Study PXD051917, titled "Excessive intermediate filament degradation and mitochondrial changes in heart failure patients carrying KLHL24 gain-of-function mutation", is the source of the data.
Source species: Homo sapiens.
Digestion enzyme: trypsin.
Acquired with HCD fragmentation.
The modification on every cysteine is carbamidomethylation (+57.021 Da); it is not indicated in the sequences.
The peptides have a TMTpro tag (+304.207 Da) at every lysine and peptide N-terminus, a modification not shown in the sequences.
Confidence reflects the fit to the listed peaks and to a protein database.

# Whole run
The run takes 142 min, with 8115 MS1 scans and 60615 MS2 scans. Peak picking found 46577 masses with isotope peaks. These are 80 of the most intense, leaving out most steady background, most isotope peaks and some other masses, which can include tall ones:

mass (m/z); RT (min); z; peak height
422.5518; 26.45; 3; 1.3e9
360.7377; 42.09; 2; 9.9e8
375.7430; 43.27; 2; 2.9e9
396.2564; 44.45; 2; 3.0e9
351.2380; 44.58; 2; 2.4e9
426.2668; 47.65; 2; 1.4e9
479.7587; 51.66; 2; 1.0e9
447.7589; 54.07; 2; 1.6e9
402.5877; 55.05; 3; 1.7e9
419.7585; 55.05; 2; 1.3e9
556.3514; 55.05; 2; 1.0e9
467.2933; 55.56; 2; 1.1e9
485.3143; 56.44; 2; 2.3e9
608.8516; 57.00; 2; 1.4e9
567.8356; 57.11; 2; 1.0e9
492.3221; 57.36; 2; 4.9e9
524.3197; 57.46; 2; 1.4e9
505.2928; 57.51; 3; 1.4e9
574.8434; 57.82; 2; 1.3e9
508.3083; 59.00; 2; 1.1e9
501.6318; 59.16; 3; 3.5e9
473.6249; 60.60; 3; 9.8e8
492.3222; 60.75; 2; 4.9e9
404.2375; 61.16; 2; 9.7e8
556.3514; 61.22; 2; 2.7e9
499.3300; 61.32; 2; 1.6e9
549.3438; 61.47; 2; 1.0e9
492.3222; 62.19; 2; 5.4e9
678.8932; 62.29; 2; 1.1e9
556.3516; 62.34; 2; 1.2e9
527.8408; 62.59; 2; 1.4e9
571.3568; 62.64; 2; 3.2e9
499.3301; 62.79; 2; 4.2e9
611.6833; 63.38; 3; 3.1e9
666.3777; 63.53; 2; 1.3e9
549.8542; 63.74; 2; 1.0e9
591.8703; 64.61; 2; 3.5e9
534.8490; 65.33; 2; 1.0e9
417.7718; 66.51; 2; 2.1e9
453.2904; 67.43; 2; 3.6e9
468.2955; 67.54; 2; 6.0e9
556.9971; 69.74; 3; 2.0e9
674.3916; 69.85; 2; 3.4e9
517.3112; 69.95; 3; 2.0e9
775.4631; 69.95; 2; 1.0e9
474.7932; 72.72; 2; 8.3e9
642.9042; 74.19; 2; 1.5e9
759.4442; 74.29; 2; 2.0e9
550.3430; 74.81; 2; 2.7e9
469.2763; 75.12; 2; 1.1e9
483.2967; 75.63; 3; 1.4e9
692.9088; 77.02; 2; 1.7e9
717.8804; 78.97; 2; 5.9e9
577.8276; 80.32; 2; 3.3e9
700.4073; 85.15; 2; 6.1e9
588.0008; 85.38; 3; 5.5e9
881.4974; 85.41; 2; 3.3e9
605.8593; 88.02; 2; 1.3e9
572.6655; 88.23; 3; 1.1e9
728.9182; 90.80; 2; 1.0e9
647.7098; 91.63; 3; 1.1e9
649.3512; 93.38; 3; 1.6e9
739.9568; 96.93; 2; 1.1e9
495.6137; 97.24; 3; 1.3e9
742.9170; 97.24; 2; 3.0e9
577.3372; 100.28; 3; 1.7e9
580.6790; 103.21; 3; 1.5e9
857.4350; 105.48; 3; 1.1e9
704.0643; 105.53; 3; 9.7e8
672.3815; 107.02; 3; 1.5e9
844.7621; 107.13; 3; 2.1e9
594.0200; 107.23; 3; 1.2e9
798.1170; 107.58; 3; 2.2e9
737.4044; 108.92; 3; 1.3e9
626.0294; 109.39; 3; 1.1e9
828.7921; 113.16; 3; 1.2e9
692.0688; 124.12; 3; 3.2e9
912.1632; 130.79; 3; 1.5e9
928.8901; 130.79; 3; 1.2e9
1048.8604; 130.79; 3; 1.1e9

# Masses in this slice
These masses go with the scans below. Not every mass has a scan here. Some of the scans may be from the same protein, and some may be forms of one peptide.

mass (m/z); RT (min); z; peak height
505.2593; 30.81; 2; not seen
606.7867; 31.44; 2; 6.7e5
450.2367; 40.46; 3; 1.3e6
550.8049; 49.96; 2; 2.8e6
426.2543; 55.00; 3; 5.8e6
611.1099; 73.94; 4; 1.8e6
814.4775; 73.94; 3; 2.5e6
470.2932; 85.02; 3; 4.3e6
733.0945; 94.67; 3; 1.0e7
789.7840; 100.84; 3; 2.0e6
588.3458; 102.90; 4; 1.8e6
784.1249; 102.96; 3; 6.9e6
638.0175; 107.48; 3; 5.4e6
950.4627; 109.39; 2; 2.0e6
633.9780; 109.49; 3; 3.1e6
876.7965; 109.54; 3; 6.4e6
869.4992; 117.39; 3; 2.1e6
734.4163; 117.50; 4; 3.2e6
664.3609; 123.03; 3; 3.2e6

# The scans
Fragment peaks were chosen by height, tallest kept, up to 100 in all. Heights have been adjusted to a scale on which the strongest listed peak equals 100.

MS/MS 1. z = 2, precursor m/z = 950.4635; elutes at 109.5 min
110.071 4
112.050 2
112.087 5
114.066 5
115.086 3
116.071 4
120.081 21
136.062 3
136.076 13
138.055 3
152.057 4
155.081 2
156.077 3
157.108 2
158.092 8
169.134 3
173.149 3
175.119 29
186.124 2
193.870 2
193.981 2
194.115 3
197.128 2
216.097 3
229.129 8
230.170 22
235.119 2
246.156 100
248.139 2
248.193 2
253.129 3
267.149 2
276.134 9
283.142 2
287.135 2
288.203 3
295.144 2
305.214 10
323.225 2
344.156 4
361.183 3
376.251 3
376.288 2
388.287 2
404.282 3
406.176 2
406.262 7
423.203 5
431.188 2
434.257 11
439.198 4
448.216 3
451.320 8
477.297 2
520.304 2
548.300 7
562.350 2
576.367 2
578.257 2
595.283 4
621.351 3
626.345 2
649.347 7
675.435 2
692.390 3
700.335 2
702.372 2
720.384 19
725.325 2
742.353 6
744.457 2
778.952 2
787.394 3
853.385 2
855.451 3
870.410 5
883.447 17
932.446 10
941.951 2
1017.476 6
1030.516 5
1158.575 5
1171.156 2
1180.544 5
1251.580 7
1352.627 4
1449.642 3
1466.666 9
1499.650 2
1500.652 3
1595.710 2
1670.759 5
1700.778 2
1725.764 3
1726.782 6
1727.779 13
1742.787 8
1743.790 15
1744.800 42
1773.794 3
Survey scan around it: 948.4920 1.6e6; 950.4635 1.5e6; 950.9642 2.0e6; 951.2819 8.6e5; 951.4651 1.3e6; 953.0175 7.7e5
Possible identities:
  ENTAYFQFFSDAR, 0.99
From: Microtubule-actin cross-linking factor 1, isoforms 1/2/3/4/5 (MACF1, Q9UPN3)
Assignments: 112.087 = Imm-R-NH3; 120.081 = Imm-F; 136.076 = Imm-Y; 157.108 = y1-H2O; 158.092 = y1-NH3; 175.119 = y1; 216.097 = internal NT; 229.129 = y2-NH3; 246.156 = y2; 248.139 = internal FQ-CO; 267.149 = internal FF-CO; 276.134 = internal FQ; 287.135 = internal NTA; 295.144 = internal FF; 305.214 = intact tag; 344.156 = y3-NH3; 361.183 = y3; 406.262 = a1; 423.203 = internal FQF; 431.188 = y4-NH3; 434.257 = b1; 439.198 = internal YFQ; 448.216 = y4; 520.304 = a2; 548.300 = b2; 578.257 = y5-NH3; 595.283 = y5; 621.351 = a3; 649.347 = b3; 692.390 = a4; 702.372 = b4-H2O; 720.384 = b4; 725.325 = y6-NH3; 742.353 = y6; 853.385 = y7-NH3; 855.451 = a5; 870.410 = y7; 883.447 = b5; 941.951 = precursor-NH3(2+); 1017.476 = y8; 1030.516 = b6; 1158.575 = b7; 1180.544 = y9; 1251.580 = y10; 1352.627 = y11; 1449.642 = y12-NH3; 1466.666 = y12

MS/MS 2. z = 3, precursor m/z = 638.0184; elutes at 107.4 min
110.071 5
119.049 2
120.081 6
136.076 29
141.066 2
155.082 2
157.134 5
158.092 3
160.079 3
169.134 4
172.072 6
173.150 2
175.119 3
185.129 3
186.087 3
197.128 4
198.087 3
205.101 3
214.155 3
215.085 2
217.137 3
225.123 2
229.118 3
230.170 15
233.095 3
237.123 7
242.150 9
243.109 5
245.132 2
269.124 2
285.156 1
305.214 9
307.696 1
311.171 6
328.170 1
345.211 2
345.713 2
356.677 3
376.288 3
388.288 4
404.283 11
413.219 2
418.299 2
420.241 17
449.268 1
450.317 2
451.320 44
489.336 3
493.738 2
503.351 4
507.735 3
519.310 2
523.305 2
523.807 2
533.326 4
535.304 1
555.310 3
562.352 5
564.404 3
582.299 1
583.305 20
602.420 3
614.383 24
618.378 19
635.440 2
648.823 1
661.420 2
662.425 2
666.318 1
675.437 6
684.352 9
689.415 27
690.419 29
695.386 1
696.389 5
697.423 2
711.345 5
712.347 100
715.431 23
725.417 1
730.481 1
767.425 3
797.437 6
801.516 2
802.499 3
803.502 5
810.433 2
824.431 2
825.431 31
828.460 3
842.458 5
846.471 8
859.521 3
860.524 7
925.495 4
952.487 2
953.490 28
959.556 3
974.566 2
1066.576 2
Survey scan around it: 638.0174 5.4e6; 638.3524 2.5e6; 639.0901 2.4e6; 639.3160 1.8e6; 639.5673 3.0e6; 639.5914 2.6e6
Possible identities:
  DYELQLMTYK, 0.99
From: Microtubule-actin cross-linking factor 1, isoforms 1/2/3/4/5 (MACF1, Q9UPN3)
Assignments: 136.076 = Imm-Y; 205.101 = internal MT-CO; 214.155 = internal LQ-CO; 215.085 = internal MT-H2O; 217.137 = internal LM-CO; 233.095 = internal MT; 242.150 = internal LQ; 245.132 = internal LM; 305.214 = intact tag; 307.696 = y2(2+); 420.241 = b1; 451.320 = y1; 535.304 = y6-H2O(2+); 555.310 = a2; 583.305 = b2; 614.383 = y2; 684.352 = a3; 697.423 = y3-H2O; 712.347 = b3; 715.431 = y3; 797.437 = a4; 825.431 = b4; 828.460 = y4-H2O; 846.471 = y4; 925.495 = a5; 953.490 = b5; 959.556 = y5; 1066.576 = b6

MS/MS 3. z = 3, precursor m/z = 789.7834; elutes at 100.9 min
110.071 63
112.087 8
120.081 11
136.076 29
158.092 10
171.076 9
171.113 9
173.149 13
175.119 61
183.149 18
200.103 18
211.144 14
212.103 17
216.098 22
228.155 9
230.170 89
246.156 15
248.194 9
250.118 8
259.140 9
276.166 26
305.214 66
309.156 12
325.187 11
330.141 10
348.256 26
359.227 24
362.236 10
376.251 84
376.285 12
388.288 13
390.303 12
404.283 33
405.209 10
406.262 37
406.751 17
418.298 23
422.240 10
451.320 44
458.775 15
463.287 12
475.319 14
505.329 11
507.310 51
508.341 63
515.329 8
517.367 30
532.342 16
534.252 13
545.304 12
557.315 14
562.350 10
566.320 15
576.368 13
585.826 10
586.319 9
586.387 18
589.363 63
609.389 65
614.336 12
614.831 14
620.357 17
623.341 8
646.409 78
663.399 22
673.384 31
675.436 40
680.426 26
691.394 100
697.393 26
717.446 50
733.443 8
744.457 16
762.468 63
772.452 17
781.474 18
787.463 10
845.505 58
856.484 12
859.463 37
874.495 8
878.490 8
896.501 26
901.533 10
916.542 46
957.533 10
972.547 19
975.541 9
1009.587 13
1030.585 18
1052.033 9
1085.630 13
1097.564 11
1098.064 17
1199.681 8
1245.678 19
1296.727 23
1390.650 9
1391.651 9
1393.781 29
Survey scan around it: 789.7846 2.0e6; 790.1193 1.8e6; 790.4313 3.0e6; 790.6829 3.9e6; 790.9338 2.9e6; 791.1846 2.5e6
Possible identities:
  VLEAQANTGGIIDTATGK, 0.99
From: Microtubule-actin cross-linking factor 1, isoforms 1/2/3/4/5 (MACF1, Q9UPN3)
Assignments: 216.098 = internal TGG; 305.214 = intact tag; 330.141 = internal NTGG; 376.285 = a1; 404.283 = b1; 451.320 = y1; 508.341 = y2; 517.367 = b2; 609.389 = y3; 646.409 = b3; 663.399 = y4-NH3; 680.426 = y4; 717.446 = b4; 781.474 = y5; 845.505 = b5; 878.490 = y6-H2O; 896.501 = y6; 916.542 = b6; 1009.587 = y7; 1030.585 = b7; 1245.678 = b10

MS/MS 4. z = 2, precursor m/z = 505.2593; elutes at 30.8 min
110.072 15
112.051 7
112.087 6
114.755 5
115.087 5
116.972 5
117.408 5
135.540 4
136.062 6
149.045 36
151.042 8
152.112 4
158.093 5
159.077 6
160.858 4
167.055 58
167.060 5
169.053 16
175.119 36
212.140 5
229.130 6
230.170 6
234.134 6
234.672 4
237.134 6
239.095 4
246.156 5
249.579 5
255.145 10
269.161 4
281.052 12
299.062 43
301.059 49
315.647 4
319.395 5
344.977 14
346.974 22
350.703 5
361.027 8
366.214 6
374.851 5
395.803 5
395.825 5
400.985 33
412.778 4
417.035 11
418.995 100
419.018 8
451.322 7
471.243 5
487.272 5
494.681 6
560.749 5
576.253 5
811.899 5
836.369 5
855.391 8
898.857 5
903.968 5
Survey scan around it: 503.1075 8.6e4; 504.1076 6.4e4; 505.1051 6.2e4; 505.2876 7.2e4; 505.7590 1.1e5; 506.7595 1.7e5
Possible identities: no confident match

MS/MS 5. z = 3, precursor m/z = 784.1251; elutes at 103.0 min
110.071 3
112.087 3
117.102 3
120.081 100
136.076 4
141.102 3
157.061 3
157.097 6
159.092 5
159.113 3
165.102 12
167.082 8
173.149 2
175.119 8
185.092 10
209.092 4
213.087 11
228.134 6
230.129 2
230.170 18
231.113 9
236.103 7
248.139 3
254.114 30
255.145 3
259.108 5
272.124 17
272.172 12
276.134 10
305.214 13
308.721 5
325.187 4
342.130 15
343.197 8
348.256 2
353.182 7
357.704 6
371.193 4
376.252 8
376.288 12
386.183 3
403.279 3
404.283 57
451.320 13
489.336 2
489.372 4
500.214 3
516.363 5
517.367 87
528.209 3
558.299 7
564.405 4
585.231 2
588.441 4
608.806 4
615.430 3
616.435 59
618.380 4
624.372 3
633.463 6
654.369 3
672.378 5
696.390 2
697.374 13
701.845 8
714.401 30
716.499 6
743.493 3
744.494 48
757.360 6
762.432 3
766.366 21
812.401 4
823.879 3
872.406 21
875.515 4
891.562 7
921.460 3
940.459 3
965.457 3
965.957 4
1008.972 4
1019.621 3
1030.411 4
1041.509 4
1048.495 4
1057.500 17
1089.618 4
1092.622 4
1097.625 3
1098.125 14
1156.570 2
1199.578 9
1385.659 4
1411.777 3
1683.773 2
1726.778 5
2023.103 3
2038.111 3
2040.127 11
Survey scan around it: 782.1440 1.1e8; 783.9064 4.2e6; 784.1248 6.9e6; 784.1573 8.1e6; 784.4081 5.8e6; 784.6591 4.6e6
Possible identities:
  AIESGILDRDLANNLK, 0.90
From: Microtubule-actin cross-linking factor 1, isoforms 1/2/3/4/5 (MACF1, Q9UPN3)
Assignments: 112.087 = Imm-R-NH3; 305.214 = intact tag; 348.256 = a1; 376.252 = b1; 451.320 = y1; 489.336 = b2; 564.405 = y2; 618.380 = b3; 624.372 = y8(2+); 762.432 = b5; 875.515 = b6
Another precursor seems to contribute: VIVQFQPSSVPDEWGTTQDGQTRPR [z=4] - 175.119 = y1; 272.172 = y2; 517.367 = b2; 616.435 = b3; 714.401 = y6; 744.494 = b4; 891.562 = b5; 1019.621 = b6

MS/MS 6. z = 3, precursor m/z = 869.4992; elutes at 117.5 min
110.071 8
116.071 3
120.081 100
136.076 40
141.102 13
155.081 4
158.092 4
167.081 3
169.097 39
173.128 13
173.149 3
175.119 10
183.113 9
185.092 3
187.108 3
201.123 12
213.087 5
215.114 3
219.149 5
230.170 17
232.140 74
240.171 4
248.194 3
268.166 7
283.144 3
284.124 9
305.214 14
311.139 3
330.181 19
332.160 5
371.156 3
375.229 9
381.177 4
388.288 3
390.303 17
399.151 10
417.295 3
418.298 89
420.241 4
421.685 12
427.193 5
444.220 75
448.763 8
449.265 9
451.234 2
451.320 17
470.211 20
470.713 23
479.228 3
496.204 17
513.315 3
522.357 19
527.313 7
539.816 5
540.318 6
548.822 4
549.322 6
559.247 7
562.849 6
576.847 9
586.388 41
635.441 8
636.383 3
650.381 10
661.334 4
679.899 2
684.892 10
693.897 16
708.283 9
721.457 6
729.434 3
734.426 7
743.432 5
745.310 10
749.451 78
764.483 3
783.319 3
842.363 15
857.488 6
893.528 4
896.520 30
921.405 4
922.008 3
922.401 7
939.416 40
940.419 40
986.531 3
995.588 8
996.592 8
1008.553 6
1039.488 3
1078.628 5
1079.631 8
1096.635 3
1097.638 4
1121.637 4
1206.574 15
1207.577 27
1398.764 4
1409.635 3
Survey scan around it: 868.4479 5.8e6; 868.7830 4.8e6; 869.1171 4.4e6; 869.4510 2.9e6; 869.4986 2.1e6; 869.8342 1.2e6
Possible identities:
  DKNSVFSVLDEEIAK, 0.99
From: Microtubule-actin cross-linking factor 1, isoforms 1/2/3/4/5 (MACF1, Q9UPN3)
Assignments: 120.081 = Imm-F; 305.214 = intact tag; 420.241 = b1; 451.320 = y1; 522.357 = y2; 527.313 = b4(2+); 576.847 = b5(2+); 635.441 = y3; 650.381 = b6(2+); 684.892 = b7-H2O(2+); 693.897 = b7(2+); 734.426 = b8-H2O(2+); 743.432 = b8(2+); 764.483 = y4; 857.488 = b10(2+); 893.528 = y5; 922.008 = b11(2+); 986.531 = b12(2+); 1008.553 = y6; 1121.637 = y7
Another precursor seems to contribute: IPAYFVTVSDPAVPPGEDPDGR [z=3] - 175.119 = y1; 232.140 = y2; 444.220 = y4; 559.247 = y5; 586.388 = b3; 745.310 = y7; 749.451 = b4; 842.363 = y8; 896.520 = b5; 939.416 = y9; 995.588 = b6; 1096.635 = b7; 1206.574 = y12

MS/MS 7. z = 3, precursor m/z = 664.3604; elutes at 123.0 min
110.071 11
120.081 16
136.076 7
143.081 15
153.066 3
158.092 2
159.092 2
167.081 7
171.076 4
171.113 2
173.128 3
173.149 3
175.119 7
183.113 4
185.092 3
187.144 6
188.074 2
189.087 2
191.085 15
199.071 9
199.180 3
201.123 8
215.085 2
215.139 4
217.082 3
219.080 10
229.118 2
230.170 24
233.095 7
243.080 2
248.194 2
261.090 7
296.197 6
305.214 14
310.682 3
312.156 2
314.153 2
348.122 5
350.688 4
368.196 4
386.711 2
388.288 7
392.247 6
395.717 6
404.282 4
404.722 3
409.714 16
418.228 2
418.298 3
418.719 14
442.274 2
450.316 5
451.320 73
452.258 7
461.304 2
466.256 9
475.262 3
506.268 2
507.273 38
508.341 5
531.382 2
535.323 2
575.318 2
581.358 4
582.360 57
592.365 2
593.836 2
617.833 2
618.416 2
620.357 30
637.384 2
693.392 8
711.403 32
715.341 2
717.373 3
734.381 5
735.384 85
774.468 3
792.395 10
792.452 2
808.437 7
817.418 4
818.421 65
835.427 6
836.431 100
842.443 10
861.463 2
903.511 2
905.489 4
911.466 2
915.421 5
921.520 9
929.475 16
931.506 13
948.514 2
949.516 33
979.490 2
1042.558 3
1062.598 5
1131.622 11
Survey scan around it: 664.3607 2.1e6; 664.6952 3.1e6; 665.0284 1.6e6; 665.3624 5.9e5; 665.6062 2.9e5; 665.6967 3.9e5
Possible identities:
  SDLDTLLSMEMK, 0.99
From: Engulfment and cell motility protein 2 (ELMO2, Q96JJ3)
Assignments: 173.128 = internal LS-CO; 183.113 = internal LS-H2O; 187.144 = internal TL-CO; 189.087 = internal DT-CO; 191.085 = internal SM-CO; 199.071 = internal DT-H2O; 201.123 = internal LS; 215.139 = internal TL; 217.082 = internal DT; 219.080 = internal SM; 229.118 = internal DL; 233.095 = internal ME-CO; 243.080 = internal ME-H2O; 261.090 = internal ME; 305.214 = intact tag; 348.122 = internal SME; 392.247 = b1; 451.320 = y1; 507.273 = b2; 582.360 = y2; 592.365 = a3; 620.357 = b3; 693.392 = y3-H2O; 711.403 = y3; 717.373 = b4-H2O; 735.384 = b4; 808.437 = a5; 818.421 = b5-H2O; 836.431 = b5; 842.443 = y4; 911.466 = y5-H2O; 921.520 = a6; 929.475 = y5; 931.506 = b6-H2O; 949.516 = b6; 1042.558 = y6; 1062.598 = b7; 1131.622 = b8-H2O

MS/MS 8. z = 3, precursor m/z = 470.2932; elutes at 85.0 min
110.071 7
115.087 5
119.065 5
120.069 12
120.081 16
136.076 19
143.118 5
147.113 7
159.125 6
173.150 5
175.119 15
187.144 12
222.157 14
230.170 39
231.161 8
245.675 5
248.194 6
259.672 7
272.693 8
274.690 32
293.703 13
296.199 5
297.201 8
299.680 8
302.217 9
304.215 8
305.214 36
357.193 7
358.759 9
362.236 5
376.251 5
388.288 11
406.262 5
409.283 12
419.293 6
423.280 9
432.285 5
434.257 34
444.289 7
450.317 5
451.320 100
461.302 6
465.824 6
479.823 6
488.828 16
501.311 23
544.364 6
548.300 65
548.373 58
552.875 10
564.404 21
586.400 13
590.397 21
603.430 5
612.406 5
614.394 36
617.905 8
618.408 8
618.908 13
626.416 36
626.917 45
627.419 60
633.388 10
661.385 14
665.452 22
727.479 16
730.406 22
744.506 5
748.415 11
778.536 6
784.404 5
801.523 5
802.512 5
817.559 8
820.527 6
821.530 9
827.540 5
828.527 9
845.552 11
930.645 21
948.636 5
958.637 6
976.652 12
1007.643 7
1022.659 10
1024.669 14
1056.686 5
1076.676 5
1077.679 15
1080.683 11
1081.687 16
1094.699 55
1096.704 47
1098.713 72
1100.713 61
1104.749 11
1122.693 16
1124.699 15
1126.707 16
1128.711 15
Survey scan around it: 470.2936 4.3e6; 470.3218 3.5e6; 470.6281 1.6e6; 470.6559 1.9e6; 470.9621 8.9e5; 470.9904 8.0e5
Possible identities:
  ENISLPK, 0.90
  ENISIPK, 0.05
From: Microtubule-actin cross-linking factor 1, isoforms 1/2/3/4/5 (MACF1, Q9UPN3) (or a close relative)
Assignments (best match): 274.690 = y2(2+); 305.214 = intact tag; 406.262 = a1; 434.257 = b1; 451.320 = y1; 548.300 = b2; 548.373 = y2; 633.388 = a3; 661.385 = b3; 730.406 = b4-H2O; 748.415 = b4

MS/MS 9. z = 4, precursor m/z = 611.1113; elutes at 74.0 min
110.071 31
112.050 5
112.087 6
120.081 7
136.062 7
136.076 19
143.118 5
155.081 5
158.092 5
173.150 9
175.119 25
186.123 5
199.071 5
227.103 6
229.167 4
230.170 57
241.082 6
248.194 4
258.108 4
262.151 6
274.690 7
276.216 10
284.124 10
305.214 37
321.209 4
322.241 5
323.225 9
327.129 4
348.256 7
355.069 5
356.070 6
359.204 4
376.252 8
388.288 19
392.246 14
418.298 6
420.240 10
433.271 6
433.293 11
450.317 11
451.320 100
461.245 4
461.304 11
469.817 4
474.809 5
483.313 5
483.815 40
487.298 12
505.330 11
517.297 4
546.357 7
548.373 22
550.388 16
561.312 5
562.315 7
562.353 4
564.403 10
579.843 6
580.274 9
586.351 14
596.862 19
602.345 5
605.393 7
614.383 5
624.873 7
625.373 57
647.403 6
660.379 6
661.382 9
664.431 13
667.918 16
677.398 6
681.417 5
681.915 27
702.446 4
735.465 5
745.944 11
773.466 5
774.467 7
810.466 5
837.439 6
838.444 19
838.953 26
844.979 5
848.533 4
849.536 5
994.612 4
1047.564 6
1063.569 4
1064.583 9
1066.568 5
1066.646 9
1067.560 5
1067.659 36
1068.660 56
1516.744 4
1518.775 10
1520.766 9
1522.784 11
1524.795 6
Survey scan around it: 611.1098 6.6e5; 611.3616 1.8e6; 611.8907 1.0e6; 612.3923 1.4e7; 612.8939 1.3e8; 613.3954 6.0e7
Possible identities:
  QKTPEGLQESANVK, 0.99
From: Microtubule-actin cross-linking factor 1, isoforms 1/2/3/4/5 (MACF1, Q9UPN3)
Assignments: 284.124 = internal PEG; 305.214 = intact tag; 433.271 = b1; 433.293 = b2(2+); 451.320 = y1; 474.809 = b3-H2O(2+); 483.815 = b3(2+); 550.388 = y2; 596.862 = b5(2+); 625.373 = b6(2+); 647.403 = y3-NH3; 664.431 = y3; 681.915 = b7(2+); 735.465 = y4; 745.944 = b8(2+); 810.466 = b9(2+); 844.979 = b10-H2O(2+)

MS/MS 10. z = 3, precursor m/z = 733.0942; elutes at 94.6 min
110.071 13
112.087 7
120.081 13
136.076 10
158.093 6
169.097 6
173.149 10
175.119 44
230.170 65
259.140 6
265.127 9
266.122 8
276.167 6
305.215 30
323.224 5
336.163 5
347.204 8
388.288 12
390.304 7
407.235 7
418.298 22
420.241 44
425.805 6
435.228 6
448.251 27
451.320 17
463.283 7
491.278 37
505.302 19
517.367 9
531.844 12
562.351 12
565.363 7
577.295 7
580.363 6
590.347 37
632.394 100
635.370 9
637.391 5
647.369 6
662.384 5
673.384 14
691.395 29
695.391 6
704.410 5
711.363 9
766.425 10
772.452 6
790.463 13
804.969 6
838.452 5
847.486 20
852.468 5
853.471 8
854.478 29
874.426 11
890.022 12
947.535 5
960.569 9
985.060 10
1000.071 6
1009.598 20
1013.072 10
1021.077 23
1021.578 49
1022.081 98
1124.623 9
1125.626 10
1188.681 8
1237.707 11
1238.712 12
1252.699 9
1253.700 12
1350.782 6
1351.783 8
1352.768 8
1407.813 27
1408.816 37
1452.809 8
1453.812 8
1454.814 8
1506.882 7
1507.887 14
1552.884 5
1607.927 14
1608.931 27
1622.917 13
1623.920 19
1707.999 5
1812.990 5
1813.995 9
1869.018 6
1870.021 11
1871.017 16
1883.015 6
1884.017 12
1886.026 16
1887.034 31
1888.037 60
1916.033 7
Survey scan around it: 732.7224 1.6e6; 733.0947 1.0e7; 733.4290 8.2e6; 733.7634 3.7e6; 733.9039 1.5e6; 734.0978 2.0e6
Possible identities:
  DAVTVGLLDKETATR, 0.99
From: Microtubule-actin cross-linking factor 1, isoforms 1/2/3/4/5 (MACF1, Q9UPN3)
Assignments: 112.087 = Imm-R-NH3; 158.093 = y1-NH3; 175.119 = y1; 259.140 = y2-NH3; 276.167 = y2; 305.215 = intact tag; 347.204 = y3; 420.241 = b1; 448.251 = y4; 463.283 = a2; 491.278 = b2; 505.302 = y6(2+); 562.351 = a3; 577.295 = y5; 590.347 = b3; 673.384 = b4-H2O; 691.395 = b4; 704.410 = y10(2+); 772.452 = b5-H2O; 790.463 = b5; 847.486 = b6; 960.569 = b7; 1009.598 = y6; 1124.623 = y7; 1125.626 = y7 iso1; 1188.681 = b9; 1237.707 = y8; 1238.712 = y8 iso1; 1350.782 = y9; 1351.783 = y9 iso1; 1407.813 = y10; 1408.816 = y10 iso1; 1506.882 = y11; 1607.927 = y12

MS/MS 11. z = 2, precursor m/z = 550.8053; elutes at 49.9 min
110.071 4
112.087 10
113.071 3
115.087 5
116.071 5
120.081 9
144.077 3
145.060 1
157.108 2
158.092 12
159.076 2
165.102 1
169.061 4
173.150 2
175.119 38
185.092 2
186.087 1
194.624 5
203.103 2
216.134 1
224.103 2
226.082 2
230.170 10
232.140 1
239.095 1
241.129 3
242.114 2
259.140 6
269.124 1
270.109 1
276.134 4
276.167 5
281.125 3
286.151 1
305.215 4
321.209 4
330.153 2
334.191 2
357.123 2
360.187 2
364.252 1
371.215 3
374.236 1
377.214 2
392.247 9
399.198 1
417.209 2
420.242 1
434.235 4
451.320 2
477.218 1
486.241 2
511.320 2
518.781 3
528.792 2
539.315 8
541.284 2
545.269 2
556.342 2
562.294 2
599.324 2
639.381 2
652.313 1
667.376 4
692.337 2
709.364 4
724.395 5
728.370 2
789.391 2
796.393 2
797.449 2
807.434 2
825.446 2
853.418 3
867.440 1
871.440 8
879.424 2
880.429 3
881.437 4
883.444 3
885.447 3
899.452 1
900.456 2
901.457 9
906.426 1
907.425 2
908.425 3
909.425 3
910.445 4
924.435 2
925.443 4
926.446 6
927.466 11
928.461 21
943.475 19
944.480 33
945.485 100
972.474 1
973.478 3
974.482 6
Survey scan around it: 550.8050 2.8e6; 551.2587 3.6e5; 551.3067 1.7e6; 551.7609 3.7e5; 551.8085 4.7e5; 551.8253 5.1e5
Possible identities:
  SFQGTTR, 0.99
From: Microtubule-actin cross-linking factor 1, isoforms 1/2/3/4/5 (MACF1, Q9UPN3)
Assignments: 112.087 = Imm-R-NH3; 120.081 = Imm-F; 157.108 = y1-H2O; 158.092 = y1-NH3; 175.119 = y1; 259.140 = y2-NH3; 276.167 = y2; 305.215 = intact tag; 360.187 = y3-NH3; 364.252 = a1; 377.214 = y3; 392.247 = b1; 417.209 = y4-NH3; 434.235 = y4; 511.320 = a2; 539.315 = b2; 545.269 = y5-NH3; 562.294 = y5; 639.381 = a3; 667.376 = b3; 692.337 = y6-NH3; 709.364 = y6; 724.395 = b4; 797.449 = a5; 807.434 = b5-H2O; 825.446 = b5

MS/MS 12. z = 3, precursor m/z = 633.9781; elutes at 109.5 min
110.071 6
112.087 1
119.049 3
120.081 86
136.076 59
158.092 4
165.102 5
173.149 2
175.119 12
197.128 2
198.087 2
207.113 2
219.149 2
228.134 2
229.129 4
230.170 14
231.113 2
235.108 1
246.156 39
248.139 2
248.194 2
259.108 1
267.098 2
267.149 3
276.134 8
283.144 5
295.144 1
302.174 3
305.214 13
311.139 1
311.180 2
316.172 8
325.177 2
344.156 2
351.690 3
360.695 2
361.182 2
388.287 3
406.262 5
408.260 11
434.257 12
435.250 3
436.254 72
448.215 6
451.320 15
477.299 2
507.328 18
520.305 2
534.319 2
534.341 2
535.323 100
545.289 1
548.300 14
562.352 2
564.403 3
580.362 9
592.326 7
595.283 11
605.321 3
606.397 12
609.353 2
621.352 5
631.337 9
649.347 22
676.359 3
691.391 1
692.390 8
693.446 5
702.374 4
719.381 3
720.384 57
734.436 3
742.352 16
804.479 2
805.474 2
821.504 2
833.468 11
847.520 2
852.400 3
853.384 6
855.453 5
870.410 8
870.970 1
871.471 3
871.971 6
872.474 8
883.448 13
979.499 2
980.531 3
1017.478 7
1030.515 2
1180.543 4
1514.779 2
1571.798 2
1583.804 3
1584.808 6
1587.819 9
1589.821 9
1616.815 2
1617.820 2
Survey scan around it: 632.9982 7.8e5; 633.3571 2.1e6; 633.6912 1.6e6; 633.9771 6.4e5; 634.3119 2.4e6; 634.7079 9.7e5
The same neutral mass as scan 1, at another charge and at about the same time. Recurring here: that scan's y2, y3, y4, y5, y6, y7, y8 and y9.
Possible identities:
  ENTAYFQFFSDAR, 0.99
From: Microtubule-actin cross-linking factor 1, isoforms 1/2/3/4/5 (MACF1, Q9UPN3)
Assignments: 112.087 = Imm-R-NH3; 120.081 = Imm-F; 136.076 = Imm-Y; 158.092 = y1-NH3; 175.119 = y1; 207.113 = internal AY-CO; 229.129 = y2-NH3; 235.108 = internal AY; 246.156 = y2; 248.139 = internal FQ-CO; 267.149 = internal FF-CO; 276.134 = internal FQ; 283.144 = internal YF-CO; 295.144 = internal FF; 305.214 = intact tag; 311.139 = internal YF; 344.156 = y3-NH3; 361.182 = y3; 406.262 = a1; 434.257 = b1; 448.215 = y4; 520.305 = a2; 548.300 = b2; 595.283 = y5; 621.352 = a3; 631.337 = b3-H2O; 649.347 = b3; 692.390 = a4; 702.374 = b4-H2O; 720.384 = b4; 742.352 = y6; 852.400 = y7-H2O; 853.384 = y7-NH3; 855.453 = a5; 870.410 = y7; 883.448 = b5; 1017.478 = y8; 1030.515 = b6; 1180.543 = y9

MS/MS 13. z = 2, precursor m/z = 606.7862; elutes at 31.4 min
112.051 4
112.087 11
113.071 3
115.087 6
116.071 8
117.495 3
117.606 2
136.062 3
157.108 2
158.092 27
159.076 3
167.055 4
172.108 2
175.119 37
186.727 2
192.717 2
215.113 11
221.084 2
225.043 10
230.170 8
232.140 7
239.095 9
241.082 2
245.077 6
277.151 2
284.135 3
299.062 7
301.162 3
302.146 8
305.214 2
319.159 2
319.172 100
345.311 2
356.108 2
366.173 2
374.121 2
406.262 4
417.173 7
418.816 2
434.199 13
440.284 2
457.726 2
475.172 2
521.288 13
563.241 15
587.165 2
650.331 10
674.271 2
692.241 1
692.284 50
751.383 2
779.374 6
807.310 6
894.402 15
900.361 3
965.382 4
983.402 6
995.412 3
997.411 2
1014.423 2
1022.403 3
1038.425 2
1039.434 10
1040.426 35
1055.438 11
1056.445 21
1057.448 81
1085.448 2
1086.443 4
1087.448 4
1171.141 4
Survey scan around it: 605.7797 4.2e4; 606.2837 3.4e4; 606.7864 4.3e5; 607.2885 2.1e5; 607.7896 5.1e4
Possible identities:
  TDEEDSGR, 0.99
From: Microtubule-actin cross-linking factor 1, isoforms 1/2/3/4/5 (MACF1, Q9UPN3)
Assignments: 112.087 = Imm-R-NH3; 157.108 = y1-H2O; 158.092 = y1-NH3; 175.119 = y1; 215.113 = y2-NH3; 232.140 = y2; 245.077 = internal DE; 301.162 = y3-H2O; 302.146 = y3-NH3; 305.214 = intact tag; 319.172 = y3; 356.108 = internal DEE-H2O; 374.121 = internal DEE; 406.262 = b1; 417.173 = y4-NH3; 434.199 = y4; 521.288 = b2; 563.241 = y5; 650.331 = b3; 674.271 = y6-H2O; 692.284 = y6; 751.383 = a4; 779.374 = b4; 807.310 = y7; 894.402 = b5

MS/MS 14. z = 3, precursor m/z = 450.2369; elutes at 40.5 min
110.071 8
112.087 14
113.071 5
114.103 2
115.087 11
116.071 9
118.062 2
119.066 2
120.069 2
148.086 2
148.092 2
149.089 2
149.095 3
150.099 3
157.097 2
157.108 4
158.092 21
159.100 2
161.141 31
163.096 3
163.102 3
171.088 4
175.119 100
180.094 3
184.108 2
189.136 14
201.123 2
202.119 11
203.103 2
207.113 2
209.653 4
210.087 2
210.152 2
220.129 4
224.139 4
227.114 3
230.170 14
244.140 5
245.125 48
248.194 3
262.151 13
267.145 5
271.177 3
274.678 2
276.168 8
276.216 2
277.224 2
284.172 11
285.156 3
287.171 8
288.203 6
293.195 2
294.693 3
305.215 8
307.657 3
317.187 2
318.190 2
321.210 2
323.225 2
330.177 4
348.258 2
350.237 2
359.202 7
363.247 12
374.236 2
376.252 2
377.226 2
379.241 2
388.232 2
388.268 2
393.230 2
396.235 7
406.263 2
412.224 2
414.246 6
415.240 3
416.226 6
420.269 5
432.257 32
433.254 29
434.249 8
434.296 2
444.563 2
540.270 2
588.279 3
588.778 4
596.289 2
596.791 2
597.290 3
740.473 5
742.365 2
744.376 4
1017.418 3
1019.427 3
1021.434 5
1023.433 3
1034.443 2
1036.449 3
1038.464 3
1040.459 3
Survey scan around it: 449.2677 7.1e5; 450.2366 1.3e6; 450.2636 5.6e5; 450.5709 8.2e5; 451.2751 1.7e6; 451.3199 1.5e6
Possible identities: no confident match

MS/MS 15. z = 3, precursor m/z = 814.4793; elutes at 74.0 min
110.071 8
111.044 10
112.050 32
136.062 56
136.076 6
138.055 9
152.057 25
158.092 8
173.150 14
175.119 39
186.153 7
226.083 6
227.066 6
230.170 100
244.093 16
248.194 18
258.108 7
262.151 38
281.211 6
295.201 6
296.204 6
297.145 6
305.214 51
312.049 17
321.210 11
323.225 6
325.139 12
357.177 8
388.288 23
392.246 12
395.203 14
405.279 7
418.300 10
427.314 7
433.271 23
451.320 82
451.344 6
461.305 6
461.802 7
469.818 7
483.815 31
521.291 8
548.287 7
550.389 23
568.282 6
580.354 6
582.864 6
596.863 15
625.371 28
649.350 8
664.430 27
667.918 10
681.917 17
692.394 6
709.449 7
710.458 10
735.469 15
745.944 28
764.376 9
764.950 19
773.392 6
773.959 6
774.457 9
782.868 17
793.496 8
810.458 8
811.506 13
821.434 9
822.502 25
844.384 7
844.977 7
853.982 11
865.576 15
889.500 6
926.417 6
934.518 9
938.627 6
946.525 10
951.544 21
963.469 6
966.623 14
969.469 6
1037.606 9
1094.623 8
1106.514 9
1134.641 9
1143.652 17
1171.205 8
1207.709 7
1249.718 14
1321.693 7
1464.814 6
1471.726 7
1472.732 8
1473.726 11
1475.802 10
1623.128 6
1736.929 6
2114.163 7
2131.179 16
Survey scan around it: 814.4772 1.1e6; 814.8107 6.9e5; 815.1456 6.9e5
Same neutral mass as scan 9, in a different charge state and at about the same time. The peaks in common include scan 9's b6(2+), b7(2+), b8(2+), b9(2+), y1, y2, y3 and y4.
Possible identities:
  QKTPEGLQESANVK, 0.99
From: Microtubule-actin cross-linking factor 1, isoforms 1/2/3/4/5 (MACF1, Q9UPN3)
Assignments: 305.214 = intact tag; 405.279 = a1; 433.271 = b1; 451.320 = y1; 483.815 = b3(2+); 550.389 = y2; 596.863 = b5(2+); 625.371 = b6(2+); 664.430 = y3; 681.917 = b7(2+); 735.469 = y4; 745.944 = b8(2+); 810.458 = b9(2+); 822.502 = y5; 844.977 = b10-H2O(2+); 853.982 = b10(2+); 865.576 = b2; 889.500 = b11(2+); 934.518 = y6-NH3; 938.627 = a3; 946.525 = b12(2+); 951.544 = y6; 966.623 = b3; 1475.802 = y11
Another precursor seems to contribute: SEQDQAENEGEDSAVLMER [z=3] - 175.119 = y1; 521.291 = b2; 548.287 = y4; 649.350 = b3; 764.376 = b4; 963.469 = b6; 1106.514 = y10

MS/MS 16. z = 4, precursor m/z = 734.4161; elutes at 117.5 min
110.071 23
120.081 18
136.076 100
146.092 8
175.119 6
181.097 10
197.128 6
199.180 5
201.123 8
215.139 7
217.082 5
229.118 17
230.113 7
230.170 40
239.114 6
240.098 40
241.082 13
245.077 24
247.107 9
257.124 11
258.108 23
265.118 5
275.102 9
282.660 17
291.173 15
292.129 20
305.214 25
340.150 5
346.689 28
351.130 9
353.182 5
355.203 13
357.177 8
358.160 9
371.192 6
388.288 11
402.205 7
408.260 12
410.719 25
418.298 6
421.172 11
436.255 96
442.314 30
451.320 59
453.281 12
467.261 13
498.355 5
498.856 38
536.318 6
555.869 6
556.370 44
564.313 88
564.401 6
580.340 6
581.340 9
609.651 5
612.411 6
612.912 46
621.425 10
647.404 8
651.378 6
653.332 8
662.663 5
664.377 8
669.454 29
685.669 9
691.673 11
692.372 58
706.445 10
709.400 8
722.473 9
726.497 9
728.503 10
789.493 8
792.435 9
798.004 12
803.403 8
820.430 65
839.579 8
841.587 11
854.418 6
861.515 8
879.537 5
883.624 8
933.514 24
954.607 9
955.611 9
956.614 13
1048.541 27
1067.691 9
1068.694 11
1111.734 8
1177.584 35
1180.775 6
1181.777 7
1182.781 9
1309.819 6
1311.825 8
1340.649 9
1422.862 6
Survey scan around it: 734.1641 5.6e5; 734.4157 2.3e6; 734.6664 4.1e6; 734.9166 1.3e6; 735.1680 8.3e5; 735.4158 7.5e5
Possible identities: no peptide assigned

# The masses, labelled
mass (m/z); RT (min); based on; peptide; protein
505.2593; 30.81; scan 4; not assigned; -
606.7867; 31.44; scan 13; TDEEDSGR; MACF1
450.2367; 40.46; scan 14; not assigned; -
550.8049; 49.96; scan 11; SFQGTTR; MACF1
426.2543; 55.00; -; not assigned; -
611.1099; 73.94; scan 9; QKTPEGLQESANVK; MACF1
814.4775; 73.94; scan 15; QKTPEGLQESANVK; MACF1
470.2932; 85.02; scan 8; ENISLPK; MACF1 (or a close relative)
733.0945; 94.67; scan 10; DAVTVGLLDKETATR; MACF1
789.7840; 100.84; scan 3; VLEAQANTGGIIDTATGK; MACF1
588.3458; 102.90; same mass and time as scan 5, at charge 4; AIESGILDRDLANNLK; MACF1
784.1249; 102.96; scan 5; AIESGILDRDLANNLK; MACF1
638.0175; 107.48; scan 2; DYELQLMTYK; MACF1
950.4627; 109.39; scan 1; ENTAYFQFFSDAR; MACF1
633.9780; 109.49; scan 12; ENTAYFQFFSDAR; MACF1
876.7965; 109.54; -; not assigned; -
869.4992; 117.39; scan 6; DKNSVFSVLDEEIAK; MACF1
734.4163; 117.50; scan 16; not assigned; -
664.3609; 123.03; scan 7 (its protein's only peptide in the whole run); SDLDTLLSMEMK; ELMO2 (rests on one peptide)

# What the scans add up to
- Scans 1, 2, 3, 5, 6, 8, 9, 10, 11, 12, 13 and 15: 10 peptides of Microtubule-actin cross-linking factor 1, isoforms 1/2/3/4/5 (MACF1, Q9UPN3). These scans cover residues 784-796, 1209-1223, 1349-1358, 1908-1923, 2018-2031, 2265-2272, 2391-2405, 2558-2564, 2688-2705 and 3140-3146 of its 7388 residues. 1 of the peptides could also come from a close relative.